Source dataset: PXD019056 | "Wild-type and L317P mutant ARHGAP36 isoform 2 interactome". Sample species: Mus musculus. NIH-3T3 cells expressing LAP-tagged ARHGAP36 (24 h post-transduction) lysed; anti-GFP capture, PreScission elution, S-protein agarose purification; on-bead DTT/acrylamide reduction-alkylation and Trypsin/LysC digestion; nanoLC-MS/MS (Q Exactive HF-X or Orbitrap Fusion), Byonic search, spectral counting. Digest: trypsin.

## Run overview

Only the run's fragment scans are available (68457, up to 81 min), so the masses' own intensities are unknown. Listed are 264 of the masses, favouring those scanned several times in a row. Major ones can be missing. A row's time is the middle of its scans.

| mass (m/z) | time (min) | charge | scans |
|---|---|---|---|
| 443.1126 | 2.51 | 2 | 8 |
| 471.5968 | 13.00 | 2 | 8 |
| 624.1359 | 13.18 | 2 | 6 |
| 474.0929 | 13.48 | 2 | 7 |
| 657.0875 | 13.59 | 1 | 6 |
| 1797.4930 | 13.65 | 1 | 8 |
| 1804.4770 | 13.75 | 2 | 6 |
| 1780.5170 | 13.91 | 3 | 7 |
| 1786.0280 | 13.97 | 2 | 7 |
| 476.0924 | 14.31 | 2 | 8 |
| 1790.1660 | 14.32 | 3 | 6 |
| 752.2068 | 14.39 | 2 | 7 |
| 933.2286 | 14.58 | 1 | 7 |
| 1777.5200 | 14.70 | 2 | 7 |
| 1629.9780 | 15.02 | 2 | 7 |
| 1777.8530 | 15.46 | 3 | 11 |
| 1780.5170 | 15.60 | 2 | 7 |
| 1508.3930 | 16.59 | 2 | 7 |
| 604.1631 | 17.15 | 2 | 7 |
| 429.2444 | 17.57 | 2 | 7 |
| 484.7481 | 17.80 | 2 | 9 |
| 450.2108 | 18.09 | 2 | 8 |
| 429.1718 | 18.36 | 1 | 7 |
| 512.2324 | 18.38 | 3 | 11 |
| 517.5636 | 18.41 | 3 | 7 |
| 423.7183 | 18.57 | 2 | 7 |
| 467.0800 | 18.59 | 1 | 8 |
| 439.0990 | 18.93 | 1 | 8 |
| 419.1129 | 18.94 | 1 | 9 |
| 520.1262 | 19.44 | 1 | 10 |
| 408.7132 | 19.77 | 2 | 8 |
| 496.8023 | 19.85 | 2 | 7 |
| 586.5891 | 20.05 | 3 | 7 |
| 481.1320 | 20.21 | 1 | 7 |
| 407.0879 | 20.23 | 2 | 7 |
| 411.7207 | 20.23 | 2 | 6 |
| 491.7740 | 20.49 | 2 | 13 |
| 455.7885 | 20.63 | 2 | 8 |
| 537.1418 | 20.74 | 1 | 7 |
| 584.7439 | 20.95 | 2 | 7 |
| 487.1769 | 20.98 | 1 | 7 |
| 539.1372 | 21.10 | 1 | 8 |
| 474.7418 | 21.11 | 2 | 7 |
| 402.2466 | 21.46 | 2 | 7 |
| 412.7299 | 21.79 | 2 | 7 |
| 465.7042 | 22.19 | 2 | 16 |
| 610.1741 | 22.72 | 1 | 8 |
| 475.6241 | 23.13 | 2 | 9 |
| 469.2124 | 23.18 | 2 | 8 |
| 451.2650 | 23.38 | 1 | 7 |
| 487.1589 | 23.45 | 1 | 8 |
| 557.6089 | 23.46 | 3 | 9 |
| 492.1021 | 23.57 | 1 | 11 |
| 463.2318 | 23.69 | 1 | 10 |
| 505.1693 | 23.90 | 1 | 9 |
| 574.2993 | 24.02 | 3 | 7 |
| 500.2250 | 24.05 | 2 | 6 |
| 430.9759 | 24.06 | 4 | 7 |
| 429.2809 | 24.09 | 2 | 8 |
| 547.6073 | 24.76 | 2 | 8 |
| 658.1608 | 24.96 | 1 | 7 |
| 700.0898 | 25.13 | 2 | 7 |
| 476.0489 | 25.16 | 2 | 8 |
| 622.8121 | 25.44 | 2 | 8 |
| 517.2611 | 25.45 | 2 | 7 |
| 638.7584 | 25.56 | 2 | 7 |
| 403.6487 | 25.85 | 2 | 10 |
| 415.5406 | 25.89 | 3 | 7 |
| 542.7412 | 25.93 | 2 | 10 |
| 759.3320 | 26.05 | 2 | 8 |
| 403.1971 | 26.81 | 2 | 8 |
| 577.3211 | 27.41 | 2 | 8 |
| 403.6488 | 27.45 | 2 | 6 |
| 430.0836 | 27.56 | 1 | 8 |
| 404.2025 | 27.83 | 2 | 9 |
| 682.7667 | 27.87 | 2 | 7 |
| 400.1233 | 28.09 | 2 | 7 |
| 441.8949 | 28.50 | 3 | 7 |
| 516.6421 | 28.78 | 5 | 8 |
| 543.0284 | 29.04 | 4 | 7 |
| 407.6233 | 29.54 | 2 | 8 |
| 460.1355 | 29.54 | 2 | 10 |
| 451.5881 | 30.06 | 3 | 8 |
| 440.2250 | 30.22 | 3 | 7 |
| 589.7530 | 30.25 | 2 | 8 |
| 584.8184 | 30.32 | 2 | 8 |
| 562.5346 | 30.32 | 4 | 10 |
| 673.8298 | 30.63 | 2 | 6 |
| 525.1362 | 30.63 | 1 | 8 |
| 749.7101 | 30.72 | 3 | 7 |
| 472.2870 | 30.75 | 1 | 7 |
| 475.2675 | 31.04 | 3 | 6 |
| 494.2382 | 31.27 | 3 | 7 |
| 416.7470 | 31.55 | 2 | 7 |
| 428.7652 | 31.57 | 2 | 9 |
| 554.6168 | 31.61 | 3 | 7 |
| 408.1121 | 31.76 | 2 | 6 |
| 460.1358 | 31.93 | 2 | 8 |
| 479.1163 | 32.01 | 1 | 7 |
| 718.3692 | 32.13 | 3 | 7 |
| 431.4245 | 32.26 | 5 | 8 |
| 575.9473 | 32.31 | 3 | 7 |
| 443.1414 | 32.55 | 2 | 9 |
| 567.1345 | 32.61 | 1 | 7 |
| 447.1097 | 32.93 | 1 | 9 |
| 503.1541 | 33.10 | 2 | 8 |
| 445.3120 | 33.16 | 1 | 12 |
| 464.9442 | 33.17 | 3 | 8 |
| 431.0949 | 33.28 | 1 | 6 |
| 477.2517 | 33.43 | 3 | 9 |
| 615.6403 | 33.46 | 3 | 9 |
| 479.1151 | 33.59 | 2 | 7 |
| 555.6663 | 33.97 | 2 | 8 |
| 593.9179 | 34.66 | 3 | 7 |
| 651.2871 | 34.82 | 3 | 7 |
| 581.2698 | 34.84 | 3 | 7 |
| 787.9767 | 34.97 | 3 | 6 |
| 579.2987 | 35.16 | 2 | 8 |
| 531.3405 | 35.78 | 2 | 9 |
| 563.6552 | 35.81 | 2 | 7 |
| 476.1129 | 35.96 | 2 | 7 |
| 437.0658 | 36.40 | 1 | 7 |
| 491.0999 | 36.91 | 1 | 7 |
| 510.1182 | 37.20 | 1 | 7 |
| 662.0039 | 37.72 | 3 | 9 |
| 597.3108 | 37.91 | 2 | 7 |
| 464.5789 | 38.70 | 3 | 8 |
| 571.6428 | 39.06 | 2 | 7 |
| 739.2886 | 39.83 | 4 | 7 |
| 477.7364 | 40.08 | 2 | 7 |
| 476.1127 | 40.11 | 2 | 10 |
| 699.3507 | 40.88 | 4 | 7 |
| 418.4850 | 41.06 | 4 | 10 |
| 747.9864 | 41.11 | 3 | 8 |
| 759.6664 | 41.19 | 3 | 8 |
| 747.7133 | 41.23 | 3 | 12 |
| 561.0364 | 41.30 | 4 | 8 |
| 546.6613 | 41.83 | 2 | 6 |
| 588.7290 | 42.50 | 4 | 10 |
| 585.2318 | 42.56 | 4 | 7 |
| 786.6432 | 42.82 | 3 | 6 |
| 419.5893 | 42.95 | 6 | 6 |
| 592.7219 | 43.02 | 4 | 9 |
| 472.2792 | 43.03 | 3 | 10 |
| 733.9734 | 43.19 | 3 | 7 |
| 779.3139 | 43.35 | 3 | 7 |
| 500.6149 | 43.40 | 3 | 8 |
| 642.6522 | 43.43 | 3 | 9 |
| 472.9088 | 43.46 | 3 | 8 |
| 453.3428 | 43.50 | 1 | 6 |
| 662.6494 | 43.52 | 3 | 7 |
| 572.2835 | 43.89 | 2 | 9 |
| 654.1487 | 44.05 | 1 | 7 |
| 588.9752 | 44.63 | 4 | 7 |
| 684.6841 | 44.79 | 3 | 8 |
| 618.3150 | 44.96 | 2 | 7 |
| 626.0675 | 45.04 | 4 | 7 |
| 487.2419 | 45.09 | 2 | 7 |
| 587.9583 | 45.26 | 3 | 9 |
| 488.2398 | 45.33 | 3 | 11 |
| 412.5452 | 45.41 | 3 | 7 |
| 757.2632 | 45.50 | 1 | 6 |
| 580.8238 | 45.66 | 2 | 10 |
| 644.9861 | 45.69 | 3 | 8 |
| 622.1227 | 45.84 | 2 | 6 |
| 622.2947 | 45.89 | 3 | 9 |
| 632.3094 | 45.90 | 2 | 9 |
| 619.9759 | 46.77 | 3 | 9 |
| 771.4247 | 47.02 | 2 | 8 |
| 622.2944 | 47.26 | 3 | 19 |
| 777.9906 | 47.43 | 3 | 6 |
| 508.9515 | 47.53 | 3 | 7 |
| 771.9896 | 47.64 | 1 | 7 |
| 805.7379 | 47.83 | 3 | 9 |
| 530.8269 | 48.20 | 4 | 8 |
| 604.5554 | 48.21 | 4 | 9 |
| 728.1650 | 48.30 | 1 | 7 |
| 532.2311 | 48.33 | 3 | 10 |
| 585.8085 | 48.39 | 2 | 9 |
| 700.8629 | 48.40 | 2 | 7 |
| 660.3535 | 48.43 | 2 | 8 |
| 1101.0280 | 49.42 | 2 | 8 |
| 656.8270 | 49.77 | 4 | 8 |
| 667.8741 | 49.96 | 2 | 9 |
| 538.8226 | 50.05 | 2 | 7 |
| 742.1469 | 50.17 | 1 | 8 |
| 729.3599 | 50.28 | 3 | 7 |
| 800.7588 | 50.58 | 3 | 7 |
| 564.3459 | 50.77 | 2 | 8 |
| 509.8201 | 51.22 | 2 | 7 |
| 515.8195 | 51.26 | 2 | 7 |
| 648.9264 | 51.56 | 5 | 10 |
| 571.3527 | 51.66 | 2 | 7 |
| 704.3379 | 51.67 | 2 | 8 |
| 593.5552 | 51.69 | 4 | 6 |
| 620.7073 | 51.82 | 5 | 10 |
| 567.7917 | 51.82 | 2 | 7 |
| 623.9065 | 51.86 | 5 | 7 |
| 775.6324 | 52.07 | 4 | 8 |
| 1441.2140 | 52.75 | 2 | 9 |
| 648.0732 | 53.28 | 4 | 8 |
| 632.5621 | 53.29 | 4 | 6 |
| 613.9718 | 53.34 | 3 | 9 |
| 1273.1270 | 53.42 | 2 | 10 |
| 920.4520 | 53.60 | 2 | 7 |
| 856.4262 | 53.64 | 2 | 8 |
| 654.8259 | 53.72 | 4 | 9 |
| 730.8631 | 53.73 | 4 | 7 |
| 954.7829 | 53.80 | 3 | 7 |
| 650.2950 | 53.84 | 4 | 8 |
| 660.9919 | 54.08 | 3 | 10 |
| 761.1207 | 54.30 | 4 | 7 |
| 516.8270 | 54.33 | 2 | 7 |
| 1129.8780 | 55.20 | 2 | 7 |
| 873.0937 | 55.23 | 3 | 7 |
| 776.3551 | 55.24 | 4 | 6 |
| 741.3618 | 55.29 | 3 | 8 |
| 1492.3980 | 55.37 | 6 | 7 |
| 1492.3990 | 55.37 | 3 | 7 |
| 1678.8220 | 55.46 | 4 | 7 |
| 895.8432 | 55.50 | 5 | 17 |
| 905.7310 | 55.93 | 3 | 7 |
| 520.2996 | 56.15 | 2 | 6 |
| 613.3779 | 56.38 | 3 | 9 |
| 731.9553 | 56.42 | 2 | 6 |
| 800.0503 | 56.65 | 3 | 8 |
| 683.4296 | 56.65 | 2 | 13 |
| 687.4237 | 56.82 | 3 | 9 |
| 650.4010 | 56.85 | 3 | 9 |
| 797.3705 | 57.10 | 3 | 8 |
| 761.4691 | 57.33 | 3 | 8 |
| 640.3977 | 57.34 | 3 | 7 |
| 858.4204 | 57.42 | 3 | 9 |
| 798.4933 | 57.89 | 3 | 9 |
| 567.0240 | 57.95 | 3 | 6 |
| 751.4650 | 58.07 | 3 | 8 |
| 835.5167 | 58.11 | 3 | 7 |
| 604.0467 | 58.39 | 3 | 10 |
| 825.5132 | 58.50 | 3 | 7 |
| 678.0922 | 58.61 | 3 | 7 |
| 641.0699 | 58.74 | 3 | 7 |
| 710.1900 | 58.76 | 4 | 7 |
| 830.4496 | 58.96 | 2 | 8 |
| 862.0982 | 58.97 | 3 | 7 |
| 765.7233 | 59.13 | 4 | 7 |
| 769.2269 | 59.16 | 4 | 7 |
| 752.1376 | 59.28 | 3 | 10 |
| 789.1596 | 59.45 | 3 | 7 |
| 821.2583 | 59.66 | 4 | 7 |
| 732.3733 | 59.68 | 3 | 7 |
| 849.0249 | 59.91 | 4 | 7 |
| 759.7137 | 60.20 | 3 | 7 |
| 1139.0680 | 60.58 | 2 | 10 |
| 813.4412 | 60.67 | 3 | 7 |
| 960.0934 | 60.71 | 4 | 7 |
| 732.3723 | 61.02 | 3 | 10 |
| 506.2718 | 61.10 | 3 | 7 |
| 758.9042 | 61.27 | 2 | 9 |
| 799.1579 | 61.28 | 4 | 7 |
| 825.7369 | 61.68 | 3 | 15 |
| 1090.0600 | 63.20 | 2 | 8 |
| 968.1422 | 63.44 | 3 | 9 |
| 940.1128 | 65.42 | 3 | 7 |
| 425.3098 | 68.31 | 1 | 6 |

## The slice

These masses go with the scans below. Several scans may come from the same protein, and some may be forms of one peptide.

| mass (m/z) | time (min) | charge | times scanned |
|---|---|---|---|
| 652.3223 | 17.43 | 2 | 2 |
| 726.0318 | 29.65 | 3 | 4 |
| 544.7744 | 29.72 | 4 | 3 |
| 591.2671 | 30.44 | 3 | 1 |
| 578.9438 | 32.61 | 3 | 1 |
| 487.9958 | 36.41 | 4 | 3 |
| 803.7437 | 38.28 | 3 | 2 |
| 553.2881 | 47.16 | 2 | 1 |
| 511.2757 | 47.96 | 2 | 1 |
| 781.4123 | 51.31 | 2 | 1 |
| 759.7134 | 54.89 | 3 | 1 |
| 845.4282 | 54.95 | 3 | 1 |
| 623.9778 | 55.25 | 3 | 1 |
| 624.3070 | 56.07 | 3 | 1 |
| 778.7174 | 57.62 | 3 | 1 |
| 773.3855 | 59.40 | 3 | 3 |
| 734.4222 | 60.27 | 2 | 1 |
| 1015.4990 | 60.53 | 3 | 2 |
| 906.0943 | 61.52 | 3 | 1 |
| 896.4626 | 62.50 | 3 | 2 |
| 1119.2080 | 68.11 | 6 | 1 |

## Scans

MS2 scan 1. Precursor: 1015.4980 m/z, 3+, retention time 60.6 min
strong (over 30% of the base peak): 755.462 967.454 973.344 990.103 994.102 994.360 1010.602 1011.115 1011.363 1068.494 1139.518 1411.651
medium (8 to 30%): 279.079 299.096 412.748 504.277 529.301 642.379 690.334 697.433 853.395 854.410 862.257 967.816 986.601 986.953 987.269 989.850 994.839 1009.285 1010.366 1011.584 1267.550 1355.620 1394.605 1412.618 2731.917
Ranked matches:
1. LSKAEILSNWNMFVGSQATNYGEDLTR: 90%
Protein: Reticulocalbin-3 (Rcn3, Q8BH97)
Assigned peaks:
- y_13+, 1411.651
- y_9+, 1068.494
- y_10+, 1139.518
- y_8+, 967.454
- b_7+, 755.462
- y_6+, 690.334
- b_5+, 529.301
- y_7+, 853.395
- b_6+, 642.379
- y_13-NH3+, 1394.605
- y_4+, 504.277
- b_8-H2O++, 412.748

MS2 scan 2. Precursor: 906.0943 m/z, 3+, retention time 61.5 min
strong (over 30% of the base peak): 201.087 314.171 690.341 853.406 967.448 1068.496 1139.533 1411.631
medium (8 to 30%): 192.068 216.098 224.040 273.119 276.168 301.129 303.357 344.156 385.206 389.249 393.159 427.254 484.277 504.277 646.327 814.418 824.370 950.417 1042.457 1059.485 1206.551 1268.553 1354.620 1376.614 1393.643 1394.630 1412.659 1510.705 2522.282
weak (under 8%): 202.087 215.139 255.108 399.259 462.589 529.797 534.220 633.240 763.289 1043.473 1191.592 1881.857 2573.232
Relative to scan 1, the neutral mass is about 328.21 Da lighter. Recurring here: that scan's y_4+, y_6+, y_7+, y_8+, y_9+, y_10+ and y_13+. Shifted by that mass: scan 1's b_5+ to 201.087 (b_2+ here), b_6+ to 314.171 (b_3+ here), b_7+ to 427.254 (b_4+ here).
Ranked matches:
1. AEILSNWNMFVGSQATNYGEDLTR: 99%
Protein: Reticulocalbin-3 (Rcn3, Q8BH97)
Assigned peaks:
- y_6+, 690.341
- y_9+, 1068.496
- b_3+, 314.171
- b_2+, 201.087
- y_10+, 1139.533
- y_8+, 967.448
- y_7+, 853.406
- y_13+, 1411.631
- y_3+, 389.249
- y_4+, 504.277
- y_2+, 276.168
- internal SQ, 216.098
- b_9+, 1059.485
- b_4+, 427.254
- internal NMF, 393.159
- y_8-NH3+, 950.417
- y_13-NH3+, 1394.630
- b_9-NH3+, 1042.457
- y_14+, 1510.705
- y_12+, 1354.620
- internal GSQA, 344.156
- internal NW, 301.129
- internal GSQ, 273.119
- y_13-H2O+, 1393.643
- b_7+, 814.418
- b_10+, 1206.551
- a_4+, 399.259
- internal LT, 215.139
- internal GSQ-H2O, 255.108
- b_2+ isotope, 202.087

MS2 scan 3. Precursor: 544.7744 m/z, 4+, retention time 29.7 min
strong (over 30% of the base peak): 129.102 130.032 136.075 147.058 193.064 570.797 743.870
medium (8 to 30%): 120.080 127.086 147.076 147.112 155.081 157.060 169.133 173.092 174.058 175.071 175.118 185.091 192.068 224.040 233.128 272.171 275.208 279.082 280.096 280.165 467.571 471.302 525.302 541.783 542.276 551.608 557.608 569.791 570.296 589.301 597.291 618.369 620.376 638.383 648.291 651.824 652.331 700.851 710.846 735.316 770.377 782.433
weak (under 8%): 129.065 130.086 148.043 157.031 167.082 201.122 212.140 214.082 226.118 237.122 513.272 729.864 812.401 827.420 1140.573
Ranked matches:
1. VERPDSQTNKPPHPSLLSC[Propionamide]: 90%
Protein: ATPase family AAA domain-containing protein 3A (Atad3a, Q925I1)
Assigned peaks:
- y_1+, 193.064
- b_13++, 743.870
- b_4-NH3++, 233.128
- b_15+++, 557.608
- y_2+, 280.096
- b_5+, 597.291
- y_7+, 827.420
- a_2+, 201.122
- b_7+, 812.401

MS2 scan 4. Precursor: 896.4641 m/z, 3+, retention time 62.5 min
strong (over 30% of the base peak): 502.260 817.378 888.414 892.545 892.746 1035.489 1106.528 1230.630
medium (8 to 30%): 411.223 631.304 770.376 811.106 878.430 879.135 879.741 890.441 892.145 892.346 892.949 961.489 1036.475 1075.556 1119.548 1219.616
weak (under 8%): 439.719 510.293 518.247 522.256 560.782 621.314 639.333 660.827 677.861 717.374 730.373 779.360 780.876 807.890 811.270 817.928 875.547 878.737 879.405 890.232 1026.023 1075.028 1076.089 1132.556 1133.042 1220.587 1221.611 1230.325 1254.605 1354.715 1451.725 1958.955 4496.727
Ranked matches:
1. QVPVDVVEMKETIIAFAWEPNGSK: 90%
Protein: Eukaryotic translation initiation factor 3 subunit B (Eif3b, Q8JZQ9)
Assigned peaks:
- y_22++, 1230.630
- y_7+, 817.378
- y_9+, 1035.489
- y_5+, 502.260
- y_8+, 888.414
- y_10+, 1106.528
- y_11+, 1219.616
- y_6+, 631.304
- internal VPVD, 411.223
- y_20++, 1132.556
- internal PVDVVE, 639.333
- b_13-NH3+, 1451.725
- y_9++, 518.247
- y_22-H2O++, 1221.611
- y_13++, 717.374
- b_6-NH3+, 621.314
- b_5-NH3+, 522.256
- internal PVDVV, 510.293

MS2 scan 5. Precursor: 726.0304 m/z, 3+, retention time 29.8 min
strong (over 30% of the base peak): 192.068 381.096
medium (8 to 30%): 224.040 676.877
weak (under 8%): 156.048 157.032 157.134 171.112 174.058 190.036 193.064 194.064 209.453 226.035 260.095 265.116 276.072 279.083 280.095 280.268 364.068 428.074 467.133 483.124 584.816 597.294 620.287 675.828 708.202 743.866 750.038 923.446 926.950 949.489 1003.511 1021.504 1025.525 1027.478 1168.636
Same neutral mass as scan 3, at another charge and at about the same time. Recurring here: that scan's b_5+, b_13++, y_1+ and y_2+.
Ranked matches:
1. VERPDSQTNKPPHPSLLSC[Propionamide]: 90%
Protein: ATPase family AAA domain-containing protein 3A (Atad3a, Q925I1)
Assigned peaks:
- y_2+, 280.095
- y_1+, 193.064
- b_13++, 743.866
- y_9+, 1021.504
- b_9+, 1027.478
- y_9-H2O+, 1003.511
- b_5+, 597.294

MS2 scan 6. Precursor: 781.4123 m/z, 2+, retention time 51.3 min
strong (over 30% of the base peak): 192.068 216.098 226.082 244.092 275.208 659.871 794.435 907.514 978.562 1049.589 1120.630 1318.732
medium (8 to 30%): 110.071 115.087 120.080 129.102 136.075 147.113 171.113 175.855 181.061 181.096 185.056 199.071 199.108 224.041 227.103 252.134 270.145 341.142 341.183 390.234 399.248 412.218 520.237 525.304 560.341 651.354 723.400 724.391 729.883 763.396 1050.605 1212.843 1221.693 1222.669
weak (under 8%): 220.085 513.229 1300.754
Ranked matches:
1. NEPTAAAIAYGLDKK: 99%
Protein: Heat shock cognate 71 kDa protein (Hspa8, P63017) (or a close relative)
Assigned peaks:
- y_13++, 659.871
- a_2+, 216.098
- y_13+, 1318.732
- b_2+, 244.092
- y_7+, 794.435
- y_10+, 1049.589
- b_2-H2O+, 226.082
- y_9+, 978.562
- y_8+, 907.514
- y_2+, 275.208
- y_11+, 1120.630
- internal PT, 199.108
- internal PTAAA, 412.218
- internal PTAA, 341.183
- internal PTA-H2O, 252.134
- y_6+, 723.400
- y_5+, 560.341
- internal PTA, 270.145
- internal GL, 171.113
- internal PT-H2O, 181.096
- y_1+, 147.113
- y_12+, 1221.693
- y_1-H2O+, 129.102
- b_3+, 341.142
- y_10++, 525.304
- Y immonium, 136.075
- internal EP, 227.103
- y_14++, 724.391
- y_13-NH3++, 651.354
- y_3+, 390.234
- b_5+, 513.229

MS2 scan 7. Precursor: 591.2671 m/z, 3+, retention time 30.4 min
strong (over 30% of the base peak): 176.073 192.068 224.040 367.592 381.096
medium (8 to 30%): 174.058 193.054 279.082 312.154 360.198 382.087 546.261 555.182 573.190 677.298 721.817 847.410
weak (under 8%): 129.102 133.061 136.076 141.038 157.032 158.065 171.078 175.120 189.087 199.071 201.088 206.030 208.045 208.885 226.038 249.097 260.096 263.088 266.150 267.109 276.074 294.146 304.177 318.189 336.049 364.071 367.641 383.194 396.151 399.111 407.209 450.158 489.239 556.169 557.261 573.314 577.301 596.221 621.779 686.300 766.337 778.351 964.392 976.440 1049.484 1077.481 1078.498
Ranked matches:
1. ESLAEEHEGLMGEGQR: 99%
Protein: Cleavage and polyadenylation specificity factor subunit 1 (Cpsf1, Q9EPU4)
Assigned peaks:
- y_5+, 546.261
- y_6+, 677.298
- y_8+, 847.410
- y_3+, 360.198
- y_13++, 721.817
- b_3-H2O+, 312.154
- b_2-H2O+, 199.071
- y_9+, 976.440
- y_1+, 175.120
- b_9-H2O+, 964.392
- b_10-H2O+, 1077.481
- y_10++, 557.261
- a_2+, 189.087
- internal EEH, 396.151
- y_12++, 686.300
- b_4-H2O+, 383.194
- y_11++, 621.779
- y_4+, 489.239
- y_14++, 778.351

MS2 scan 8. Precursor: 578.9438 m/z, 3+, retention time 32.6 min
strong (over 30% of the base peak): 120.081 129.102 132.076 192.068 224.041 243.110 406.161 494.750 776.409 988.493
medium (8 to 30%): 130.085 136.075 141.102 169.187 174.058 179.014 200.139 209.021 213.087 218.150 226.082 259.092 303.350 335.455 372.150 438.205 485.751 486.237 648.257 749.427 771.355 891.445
Ranked matches:
1. NQEEFVPDSDDIKAK: 99%
Protein: Inverted formin-2 (Inf2, Q0GNC1)
Assigned peaks:
- y_9+, 988.493
- F immonium, 120.081
- y_9++, 494.750
- y_1-H2O+, 129.102
- b_2+, 243.110
- internal EEF, 406.161
- y_7+, 776.409
- b_2-NH3+, 226.082
- b_5+, 648.257
- internal PD, 213.087
- y_8+, 891.445
- y_9-H2O++, 485.751
- b_3+, 372.150
- y_1-NH3+, 130.085
- internal EE, 259.092
- y_9-NH3++, 486.237
- y_2+, 218.150
- y_2-H2O+, 200.139

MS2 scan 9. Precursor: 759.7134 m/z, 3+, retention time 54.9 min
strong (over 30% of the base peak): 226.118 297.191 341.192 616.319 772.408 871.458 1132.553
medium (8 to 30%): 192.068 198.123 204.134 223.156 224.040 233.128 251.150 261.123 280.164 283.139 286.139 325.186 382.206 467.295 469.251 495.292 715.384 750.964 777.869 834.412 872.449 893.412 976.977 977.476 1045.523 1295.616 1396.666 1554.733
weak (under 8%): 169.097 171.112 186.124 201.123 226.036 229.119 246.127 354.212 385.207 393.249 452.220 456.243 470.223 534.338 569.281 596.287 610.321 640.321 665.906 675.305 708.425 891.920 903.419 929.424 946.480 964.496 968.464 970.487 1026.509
Ranked matches:
1. GPAVGIDLGTTYSC[Propionamide]VGVFQHGK: 99%
Protein: Heat shock cognate 71 kDa protein (Hspa8, P63017)
Assigned peaks:
- b_3+, 226.118
- y_7+, 772.408
- a_4+, 297.191
- y_5+, 616.319
- y_10+, 1132.553
- y_3+, 341.192
- internal GID, 286.139
- y_9+, 1045.523
- b_4+, 325.186
- y_11+, 1295.616
- y_2+, 204.134
- y_14+, 1554.733
- y_18++ isotope, 977.476
- y_12+, 1396.666
- a_3+, 198.123
- b_6+, 495.292
- y_4+, 469.251
- y_18++, 976.977
- a_6+, 467.295
- y_14++, 777.869
- y_6+, 715.384
- y_15++, 834.412
- b_5+, 382.206
- internal VGID, 385.207
- b_7+, 610.321
- y_16++, 891.920
- y_4-NH3+, 452.220
- internal ID-CO, 201.123
- internal AV, 171.112
- y_18-NH3++, 968.464
- internal PA, 169.097
- a_5+, 354.212
- y_2-H2O+, 186.124
- internal ID, 229.119
- y_19++, 1026.509

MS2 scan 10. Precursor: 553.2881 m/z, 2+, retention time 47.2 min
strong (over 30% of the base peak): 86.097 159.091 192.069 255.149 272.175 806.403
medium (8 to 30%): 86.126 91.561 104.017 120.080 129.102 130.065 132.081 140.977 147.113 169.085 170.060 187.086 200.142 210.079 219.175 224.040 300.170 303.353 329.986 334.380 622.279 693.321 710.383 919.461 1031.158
Ranked matches:
1. WIIATENMK: 99%
Protein: Large ribosomal subunit protein uL2m (Mrpl2, Q9D773)
Assigned peaks:
- a_2+, 272.175
- y_7+, 806.403
- L/I immonium, 86.097
- W immonium, 159.091
- b_2+, 300.170
- y_5+, 622.279
- y_1+, 147.113
- y_1-H2O+, 129.102
- y_6+, 693.321

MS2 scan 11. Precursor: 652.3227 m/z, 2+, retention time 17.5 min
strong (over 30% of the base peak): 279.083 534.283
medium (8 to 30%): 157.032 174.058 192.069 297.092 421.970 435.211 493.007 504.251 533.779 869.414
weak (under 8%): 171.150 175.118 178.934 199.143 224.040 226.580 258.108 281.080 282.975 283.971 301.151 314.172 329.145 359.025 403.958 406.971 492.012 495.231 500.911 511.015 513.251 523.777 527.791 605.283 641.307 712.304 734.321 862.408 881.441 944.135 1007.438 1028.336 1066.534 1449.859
Ranked matches:
1. AADALKEQQC[Propionamide]R: 90%
Protein: Nuclear mitotic apparatus protein 1 (Numa1, E9Q7G0)
Assigned peaks:
- y_5+, 734.321
- b_4+, 329.145
- y_6+, 862.408
- b_3+, 258.108
- y_1+, 175.118
- y_8++, 523.777
- y_4+, 605.283
- a_4+, 301.151

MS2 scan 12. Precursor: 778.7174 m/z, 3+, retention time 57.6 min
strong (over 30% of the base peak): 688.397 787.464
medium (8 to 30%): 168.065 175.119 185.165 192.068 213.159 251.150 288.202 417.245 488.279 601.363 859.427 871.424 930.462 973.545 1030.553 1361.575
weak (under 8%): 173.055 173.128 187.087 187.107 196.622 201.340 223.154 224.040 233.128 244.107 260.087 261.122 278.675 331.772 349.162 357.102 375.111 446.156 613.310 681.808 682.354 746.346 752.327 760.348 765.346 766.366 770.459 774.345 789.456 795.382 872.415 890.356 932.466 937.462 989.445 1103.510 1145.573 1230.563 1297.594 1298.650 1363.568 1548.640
Ranked matches:
1. IVDRM[Oxidation]DLAGDSDGWVSLAELR: 99%
Protein: Reticulocalbin-3 (Rcn3, Q8BH97)
Assigned peaks:
- y_6+, 688.397
- y_7+, 787.464
- y_4+, 488.279
- y_2+, 288.202
- y_5+, 601.363
- b_8+, 930.462
- y_9+, 1030.553
- b_13+, 1361.575
- y_1+, 175.119
- b_7+, 859.427
- a_2+, 185.165
- b_2+, 213.159
- y_3+, 417.245
- y_8+, 973.545
- internal GDS, 260.087
- b_6+, 746.346
- y_10+, 1145.573
- internal GW, 244.107
- b_14++, 774.345
- b_13-CH4SO+, 1297.594
- internal GDSD, 375.111
- b_14-H2O++, 765.346
- b_5-H2O+, 613.310
- internal GD, 173.055
- internal VS, 187.107

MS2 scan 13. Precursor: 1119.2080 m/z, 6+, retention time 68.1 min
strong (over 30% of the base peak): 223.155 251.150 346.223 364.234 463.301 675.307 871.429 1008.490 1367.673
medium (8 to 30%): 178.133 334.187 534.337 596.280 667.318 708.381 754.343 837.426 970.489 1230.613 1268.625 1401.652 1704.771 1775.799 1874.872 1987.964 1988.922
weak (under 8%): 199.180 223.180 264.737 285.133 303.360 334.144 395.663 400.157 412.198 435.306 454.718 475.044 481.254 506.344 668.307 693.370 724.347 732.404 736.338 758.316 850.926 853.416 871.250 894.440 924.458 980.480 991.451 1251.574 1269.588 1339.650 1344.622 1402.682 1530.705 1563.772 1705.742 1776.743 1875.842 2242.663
Ranked matches: none found
Part of the spectrum fits: HIIVAC[Propionamide]EGNPYVPVHFDASV, 2+, precursor 1119.55. Ions: b_2+ 251.150, b_3+ 364.234, b_4+ 463.301, b_5+ 534.337, y_6+ 675.307, b_6+ 708.381, b_7+ 837.426, y_8+ 871.429, b_9+ 1008.490, y_11+ 1230.613, b_12+ 1367.673, y_15+ 1704.771, y_16+ 1775.799, y_17+ 1874.872, y_18+ 1987.964

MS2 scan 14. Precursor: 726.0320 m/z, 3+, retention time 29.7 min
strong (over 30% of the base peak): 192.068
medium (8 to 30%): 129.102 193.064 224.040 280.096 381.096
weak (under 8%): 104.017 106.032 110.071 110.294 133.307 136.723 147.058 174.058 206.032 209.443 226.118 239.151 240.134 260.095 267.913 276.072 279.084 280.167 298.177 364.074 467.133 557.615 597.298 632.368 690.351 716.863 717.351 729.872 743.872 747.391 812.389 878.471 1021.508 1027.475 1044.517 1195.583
The same precursor as scan 5 and at about the same time. Recurring here: scan 5's b_5+, b_9+, b_13++, y_1+, y_2+ and y_9+.
Ranked matches:
1. VERPDSQTNKPPHPSLLSC[Propionamide]: 90%
Protein: ATPase family AAA domain-containing protein 3A (Atad3a, Q925I1)
Assigned peaks:
- y_1+, 193.064
- y_2+, 280.096
- b_13++, 743.872
- y_9+, 1021.508
- b_9+, 1027.475
- b_5+, 597.298
- H immonium, 110.071
- b_7+, 812.389
- y_6+, 690.351

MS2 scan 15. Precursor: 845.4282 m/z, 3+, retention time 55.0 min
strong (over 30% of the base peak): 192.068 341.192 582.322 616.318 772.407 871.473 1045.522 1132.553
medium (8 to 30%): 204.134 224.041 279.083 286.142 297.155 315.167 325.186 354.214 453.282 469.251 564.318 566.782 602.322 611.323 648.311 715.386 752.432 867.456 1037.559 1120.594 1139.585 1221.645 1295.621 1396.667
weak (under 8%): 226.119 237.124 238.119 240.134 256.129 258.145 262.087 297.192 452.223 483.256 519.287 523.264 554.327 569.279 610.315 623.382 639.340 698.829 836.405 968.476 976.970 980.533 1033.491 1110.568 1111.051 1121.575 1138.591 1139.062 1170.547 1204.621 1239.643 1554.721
Against scan 9, this peptide measures about 257.14 Da heavier. Shared peaks include that scan's y_6+, y_7+, y_9+, y_10+, y_11+, y_12+, y_14+ and y_18++. Shifted by that mass: scan 9's b_3+ to 483.256 (b_5+ here), b_4+ to 582.322 (b_6+ here), b_5+ to 639.340 (b_7+ here), b_6+ to 752.432 (b_8+ here), b_7+ to 867.456 (b_9+ here).
Ranked matches:
1. [Acetyl]-SKGPAVGIDLGTTYSC[Propionamide]VGVFQHGK: 99%
Protein: Heat shock cognate 71 kDa protein (Hspa8, P63017)
Assigned peaks:
- y_7+, 772.407
- y_10+, 1132.553
- y_5+, 616.318
- y_8+, 871.473
- y_3+, 341.192
- y_9+, 1045.522
- b_6+, 582.322
- b_9+, 867.456
- y_11+, 1295.621
- b_13-H2O+, 1221.645
- b_13-H2O++, 611.323
- y_2+, 204.134
- b_3-H2O+, 297.155
- y_6+, 715.386
- y_4+, 469.251
- b_3+, 315.167
- internal GPAV, 325.186
- b_12-H2O+, 1120.594
- y_12+, 1396.667
- internal KGPA, 354.214
- b_8+, 752.432
- b_6-H2O+, 564.318
- b_12+ isotope, 1139.585
- y_10++, 566.782
- b_11+, 1037.559
- y_11++, 648.311
- y_9++, 523.264
- b_5+, 483.256
- b_10+, 980.533
- b_2-H2O+, 240.134
- b_12-NH3+, 1121.575
- y_12++, 698.829
- y_4-NH3+, 452.223
- y_14+, 1554.721
- y_18++, 976.970
- b_13+, 1239.643
- y_21++, 1110.568
- b_12+, 1138.591
- a_6+, 554.327
- b_7+, 639.340
- y_22++, 1139.062
- internal GPA, 226.119
- b_2+, 258.145
- b_11++, 519.287
- internal SC[Propionamide], 262.087
- y_18-NH3++, 968.476

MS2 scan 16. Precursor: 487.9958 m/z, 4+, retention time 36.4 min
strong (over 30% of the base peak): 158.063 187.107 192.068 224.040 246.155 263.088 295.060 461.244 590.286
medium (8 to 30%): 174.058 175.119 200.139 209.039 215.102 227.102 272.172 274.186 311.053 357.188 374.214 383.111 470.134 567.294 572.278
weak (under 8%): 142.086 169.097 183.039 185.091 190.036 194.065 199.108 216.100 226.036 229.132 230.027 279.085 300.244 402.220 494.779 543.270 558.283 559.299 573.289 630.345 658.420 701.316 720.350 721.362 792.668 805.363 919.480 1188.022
Ranked matches:
1. DVAKEFDKLSPEESQAR: 99%
Protein: Reticulocalbin-3 (Rcn3, Q8BH97)
Assigned peaks:
- a_2+, 187.107
- y_4+, 461.244
- y_5+, 590.286
- y_2+, 246.155
- b_2+, 215.102
- y_3+, 374.214
- y_1+, 175.119
- y_5-H2O+, 572.278
- internal AK, 200.139
- y_3-NH3+, 357.188
- b_10++, 567.294
- internal PE, 227.102
- b_7+, 805.363
- b_5+, 543.270
- y_6-H2O+, 701.316
- b_10-H2O++, 558.283
- b_4-NH3++, 199.108
- internal SP, 185.091
- y_2-NH3+, 229.132

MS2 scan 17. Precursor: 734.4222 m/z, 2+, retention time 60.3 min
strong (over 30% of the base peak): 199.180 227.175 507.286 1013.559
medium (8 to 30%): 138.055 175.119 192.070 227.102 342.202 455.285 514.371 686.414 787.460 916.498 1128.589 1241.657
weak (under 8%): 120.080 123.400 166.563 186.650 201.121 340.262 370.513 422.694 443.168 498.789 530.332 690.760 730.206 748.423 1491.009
Ranked matches:
1. LLLDPETGDLLLR: 50%
2. LILDPETGDLLLR: 50%
I/L variants: identical fragment masses.
Protein: Protocadherin beta 7 (Pcdhb7, Q8CDY9)
Assigned peaks, assuming the first:
- y_9+, 1013.559
- b_2+, 227.175
- a_2+, 199.180
- y_9++, 507.286
- y_10+, 1128.589
- y_7+, 787.460
- y_11+, 1241.657
- b_4+, 455.285
- internal LLD, 342.202
- y_8+, 916.498
- y_1+, 175.119
- y_6+, 686.414
- internal PE, 227.102
- y_4+, 514.371
- b_3+, 340.262

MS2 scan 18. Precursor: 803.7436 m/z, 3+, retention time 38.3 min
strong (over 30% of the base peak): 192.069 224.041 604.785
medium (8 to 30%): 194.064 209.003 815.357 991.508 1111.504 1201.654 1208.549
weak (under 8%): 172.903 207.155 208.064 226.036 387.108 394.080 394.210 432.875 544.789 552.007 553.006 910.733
Ranked matches:
1. GPKGEGTGPPLPLPPAQPGAEGGGDR: 60%
Protein: ATPase family AAA domain-containing protein 3A (Atad3a, Q925I1), if the peptide is right
Assigned peaks:
- y_13++, 604.785
- y_9+, 815.357
- y_13+, 1208.549
- b_13+, 1201.654
- b_11+, 991.508
- y_12+, 1111.504
- b_12++, 544.789

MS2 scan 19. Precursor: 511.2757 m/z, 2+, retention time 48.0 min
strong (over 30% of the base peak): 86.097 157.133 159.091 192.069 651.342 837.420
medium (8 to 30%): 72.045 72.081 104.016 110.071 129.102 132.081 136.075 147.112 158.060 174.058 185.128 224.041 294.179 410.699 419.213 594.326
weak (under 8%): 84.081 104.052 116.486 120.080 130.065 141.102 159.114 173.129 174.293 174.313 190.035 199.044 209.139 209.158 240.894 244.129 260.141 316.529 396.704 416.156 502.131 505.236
Ranked matches:
1. ALWGGDKFK: 99%
Protein: Eukaryotic translation initiation factor 3 subunit B (Eif3b, Q8JZQ9)
Assigned peaks:
- a_2+, 157.133
- W immonium, 159.091
- L/I immonium, 86.097
- y_6+, 651.342
- y_7+, 837.420
- y_1-H2O+, 129.102
- b_2+, 185.128
- y_7-NH3++, 410.699
- y_7++, 419.213
- y_5+, 594.326
- y_1+, 147.112
- y_2+, 294.179
- internal DK, 244.129
- F immonium, 120.080
- internal WGGD, 416.156
- K-NH3 immonium, 84.081

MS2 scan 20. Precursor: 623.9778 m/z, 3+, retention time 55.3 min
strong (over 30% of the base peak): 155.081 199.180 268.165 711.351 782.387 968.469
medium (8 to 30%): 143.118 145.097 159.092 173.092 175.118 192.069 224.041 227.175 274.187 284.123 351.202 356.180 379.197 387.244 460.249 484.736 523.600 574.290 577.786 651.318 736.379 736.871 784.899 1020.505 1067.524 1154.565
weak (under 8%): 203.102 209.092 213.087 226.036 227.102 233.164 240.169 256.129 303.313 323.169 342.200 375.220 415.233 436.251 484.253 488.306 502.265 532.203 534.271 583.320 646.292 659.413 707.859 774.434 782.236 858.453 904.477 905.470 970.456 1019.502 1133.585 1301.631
Ranked matches:
1. ATEPGLFSVWAHNGEVR: 99%
Protein: Protocadherin beta 7 (Pcdhb7, Q8CDY9) (or a close relative)
Assigned peaks:
- b_2-H2O+, 155.081
- y_8+, 968.469
- y_7+, 782.387
- y_6+, 711.351
- internal PGL, 268.165
- y_14++, 784.899
- y_2+, 274.187
- b_3-H2O+, 284.123
- y_11++, 651.318
- a_2+, 145.097
- b_2+, 173.092
- y_5+, 574.290
- y_10+, 1154.565
- y_8++, 484.736
- W immonium, 159.092
- y_10++, 577.786
- y_13++, 736.379
- y_9+, 1067.524
- y_1+, 175.118
- y_4+, 460.249
- y_14+++, 523.600
- y_6++, 356.180
- internal PGLF, 415.233
- y_12++, 707.859
- y_11+, 1301.631
- y_9++, 534.271
- internal EP, 227.102
- internal EP-H2O, 209.092
- internal PGLFS, 502.265
Likely co-fragmented peptide: LLDMDGIIVEK, 2+, precursor 623.34. Ions: b_2+ 227.175, b_3+ 342.200, y_3+ 375.220, y_4+ 488.306, y_8+ 904.477, y_9+ 1019.502

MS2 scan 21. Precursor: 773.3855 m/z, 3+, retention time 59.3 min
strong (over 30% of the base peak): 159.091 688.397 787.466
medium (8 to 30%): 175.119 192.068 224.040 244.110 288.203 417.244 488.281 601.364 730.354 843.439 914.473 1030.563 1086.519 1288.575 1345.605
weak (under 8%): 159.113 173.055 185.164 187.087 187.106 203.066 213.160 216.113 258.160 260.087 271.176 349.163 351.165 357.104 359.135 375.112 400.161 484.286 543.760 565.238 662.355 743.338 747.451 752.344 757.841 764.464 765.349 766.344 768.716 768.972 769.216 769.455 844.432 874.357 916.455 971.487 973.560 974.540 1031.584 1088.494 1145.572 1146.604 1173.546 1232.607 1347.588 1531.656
Relative to scan 12, this peptide measures about 16.00 Da lighter. Shared peaks include scan 12's y_1+, y_2+, y_3+, y_4+, y_5+, y_6+, y_7+ and y_9+. Moved by the same mass, divided by the ion's charge: that scan's b_6+ to 730.354, b_7+ to 843.439, b_8+ to 914.473, b_13+ to 1345.605, b_14++ to 766.344.
Ranked matches:
1. IVDRMDLAGDSDGWVSLAELR: 99%
Protein: Reticulocalbin-3 (Rcn3, Q8BH97)
Assigned peaks:
- y_6+, 688.397
- y_7+, 787.466
- W immonium, 159.091
- b_13+, 1345.605
- y_4+, 488.281
- y_2+, 288.203
- b_8+, 914.473
- y_5+, 601.364
- b_6+, 730.354
- b_7+, 843.439
- b_10+, 1086.519
- y_1+, 175.119
- y_9+, 1030.563
- b_12+, 1288.575
- y_3+, 417.244
- internal GW, 244.110
- a_2+, 185.164
- b_14++, 766.344
- internal GDS, 260.087
- b_9+, 971.487
- b_2+, 213.160
- internal GW-CO, 216.113
- internal GDSD, 375.112
- y_11+, 1232.607
- internal VS-CO, 159.113
- internal GD, 173.055
- y_2-NH3+, 271.176
- internal DS, 203.066
- y_7-H2O+, 769.455
- b_11+, 1173.546
- internal VS, 187.106
- b_4+, 484.286
- internal DGW, 359.135
- b_10++, 543.760
- b_14-NH3++, 757.841

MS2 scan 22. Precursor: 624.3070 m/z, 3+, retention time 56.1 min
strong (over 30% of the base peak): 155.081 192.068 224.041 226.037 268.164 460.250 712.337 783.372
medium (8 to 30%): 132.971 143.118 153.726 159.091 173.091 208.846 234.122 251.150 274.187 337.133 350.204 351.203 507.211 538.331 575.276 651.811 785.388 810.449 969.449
Compared with scan 20, this peptide measures about 0.99 Da heavier. Shared peaks include that scan's b_2+, y_2+ and y_4+. Shifted by that mass, divided by the ion's charge: that scan's y_5+ to 575.276, y_6+ to 712.337, y_7+ to 783.372, y_8+ to 969.449, y_11++ to 651.811.
Ranked matches:
1. ATEPGLFSVWAHN[Deamidated]GEVR: 99%
Protein: Protocadherin beta 7 (Pcdhb7, Q8CDY9) (or a close relative)
Assigned peaks:
- b_2-H2O+, 155.081
- y_6+, 712.337
- y_4+, 460.250
- y_7+, 783.372
- internal PGL, 268.164
- y_5+, 575.276
- y_2+, 274.187
- y_14++, 785.388
- y_8+, 969.449
- W immonium, 159.091
- y_11++, 651.811
- b_2+, 173.091

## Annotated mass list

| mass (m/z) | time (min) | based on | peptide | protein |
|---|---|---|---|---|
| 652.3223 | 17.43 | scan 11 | AADALKEQQC[Propionamide]R | Numa1 |
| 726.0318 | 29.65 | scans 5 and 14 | VERPDSQTNKPPHPSLLSC[Propionamide] | Atad3a |
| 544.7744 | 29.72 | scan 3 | VERPDSQTNKPPHPSLLSC[Propionamide] | Atad3a |
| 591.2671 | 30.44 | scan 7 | ESLAEEHEGLMGEGQR | Cpsf1 |
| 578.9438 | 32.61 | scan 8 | NQEEFVPDSDDIKAK | Inf2 |
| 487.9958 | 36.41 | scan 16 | DVAKEFDKLSPEESQAR | Rcn3 |
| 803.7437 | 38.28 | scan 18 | GPKGEGTGPPLPLPPAQPGAEGGGDR (uncertain) | Atad3a, if the peptide is right |
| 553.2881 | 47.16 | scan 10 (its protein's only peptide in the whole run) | WIIATENMK | Mrpl2 (rests on one peptide) |
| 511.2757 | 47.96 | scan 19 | ALWGGDKFK | Eif3b |
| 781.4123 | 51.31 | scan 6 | NEPTAAAIAYGLDKK | Hspa8 (or a close relative) |
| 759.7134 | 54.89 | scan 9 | GPAVGIDLGTTYSC[Propionamide]VGVFQHGK | Hspa8 |
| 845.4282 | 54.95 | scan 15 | [Acetyl]-SKGPAVGIDLGTTYSC[Propionamide]VGVFQHGK | Hspa8 |
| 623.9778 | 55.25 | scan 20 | ATEPGLFSVWAHNGEVR | Pcdhb7 (or a close relative) |
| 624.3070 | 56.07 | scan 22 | ATEPGLFSVWAHN[Deamidated]GEVR | Pcdhb7 (or a close relative) |
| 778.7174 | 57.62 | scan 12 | IVDRM[Oxidation]DLAGDSDGWVSLAELR | Rcn3 |
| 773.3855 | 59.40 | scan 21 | IVDRMDLAGDSDGWVSLAELR | Rcn3 |
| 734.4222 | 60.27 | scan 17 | LLLDPETGDLLLR (I or L uncertain) | Pcdhb7 |
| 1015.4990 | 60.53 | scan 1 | LSKAEILSNWNMFVGSQATNYGEDLTR | Rcn3 |
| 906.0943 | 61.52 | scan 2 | AEILSNWNMFVGSQATNYGEDLTR | Rcn3 |
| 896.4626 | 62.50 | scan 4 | QVPVDVVEMKETIIAFAWEPNGSK | Eif3b |
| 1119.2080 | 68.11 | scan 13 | unknown | - |

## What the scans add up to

- Scans 1, 2, 12, 16 and 21: 4 peptides of Reticulocalbin-3 (Rcn3, Q8BH97). These scans cover residues 63-79, 83-103 and 297-323 of its 328 residues.
- Scans 4 and 19: 2 peptides of Eukaryotic translation initiation factor 3 subunit B (Eif3b, Q8JZQ9). These scans cover residues 347-355 and 542-565 of its 803 residues.
- Scans 6, 9 and 15: 3 peptides of Heat shock cognate 71 kDa protein (Hspa8, P63017). These scans cover residues 2-25 and 174-188 of its 646 residues. 1 of the peptides could also come from a close relative.
- Scans 17, 20 and 22: 2 peptides of Protocadherin beta 7 (Pcdhb7, Q8CDY9). These scans cover residues 106-118 and 640-656 of its 829 residues. 1 of the peptides could also come from a close relative.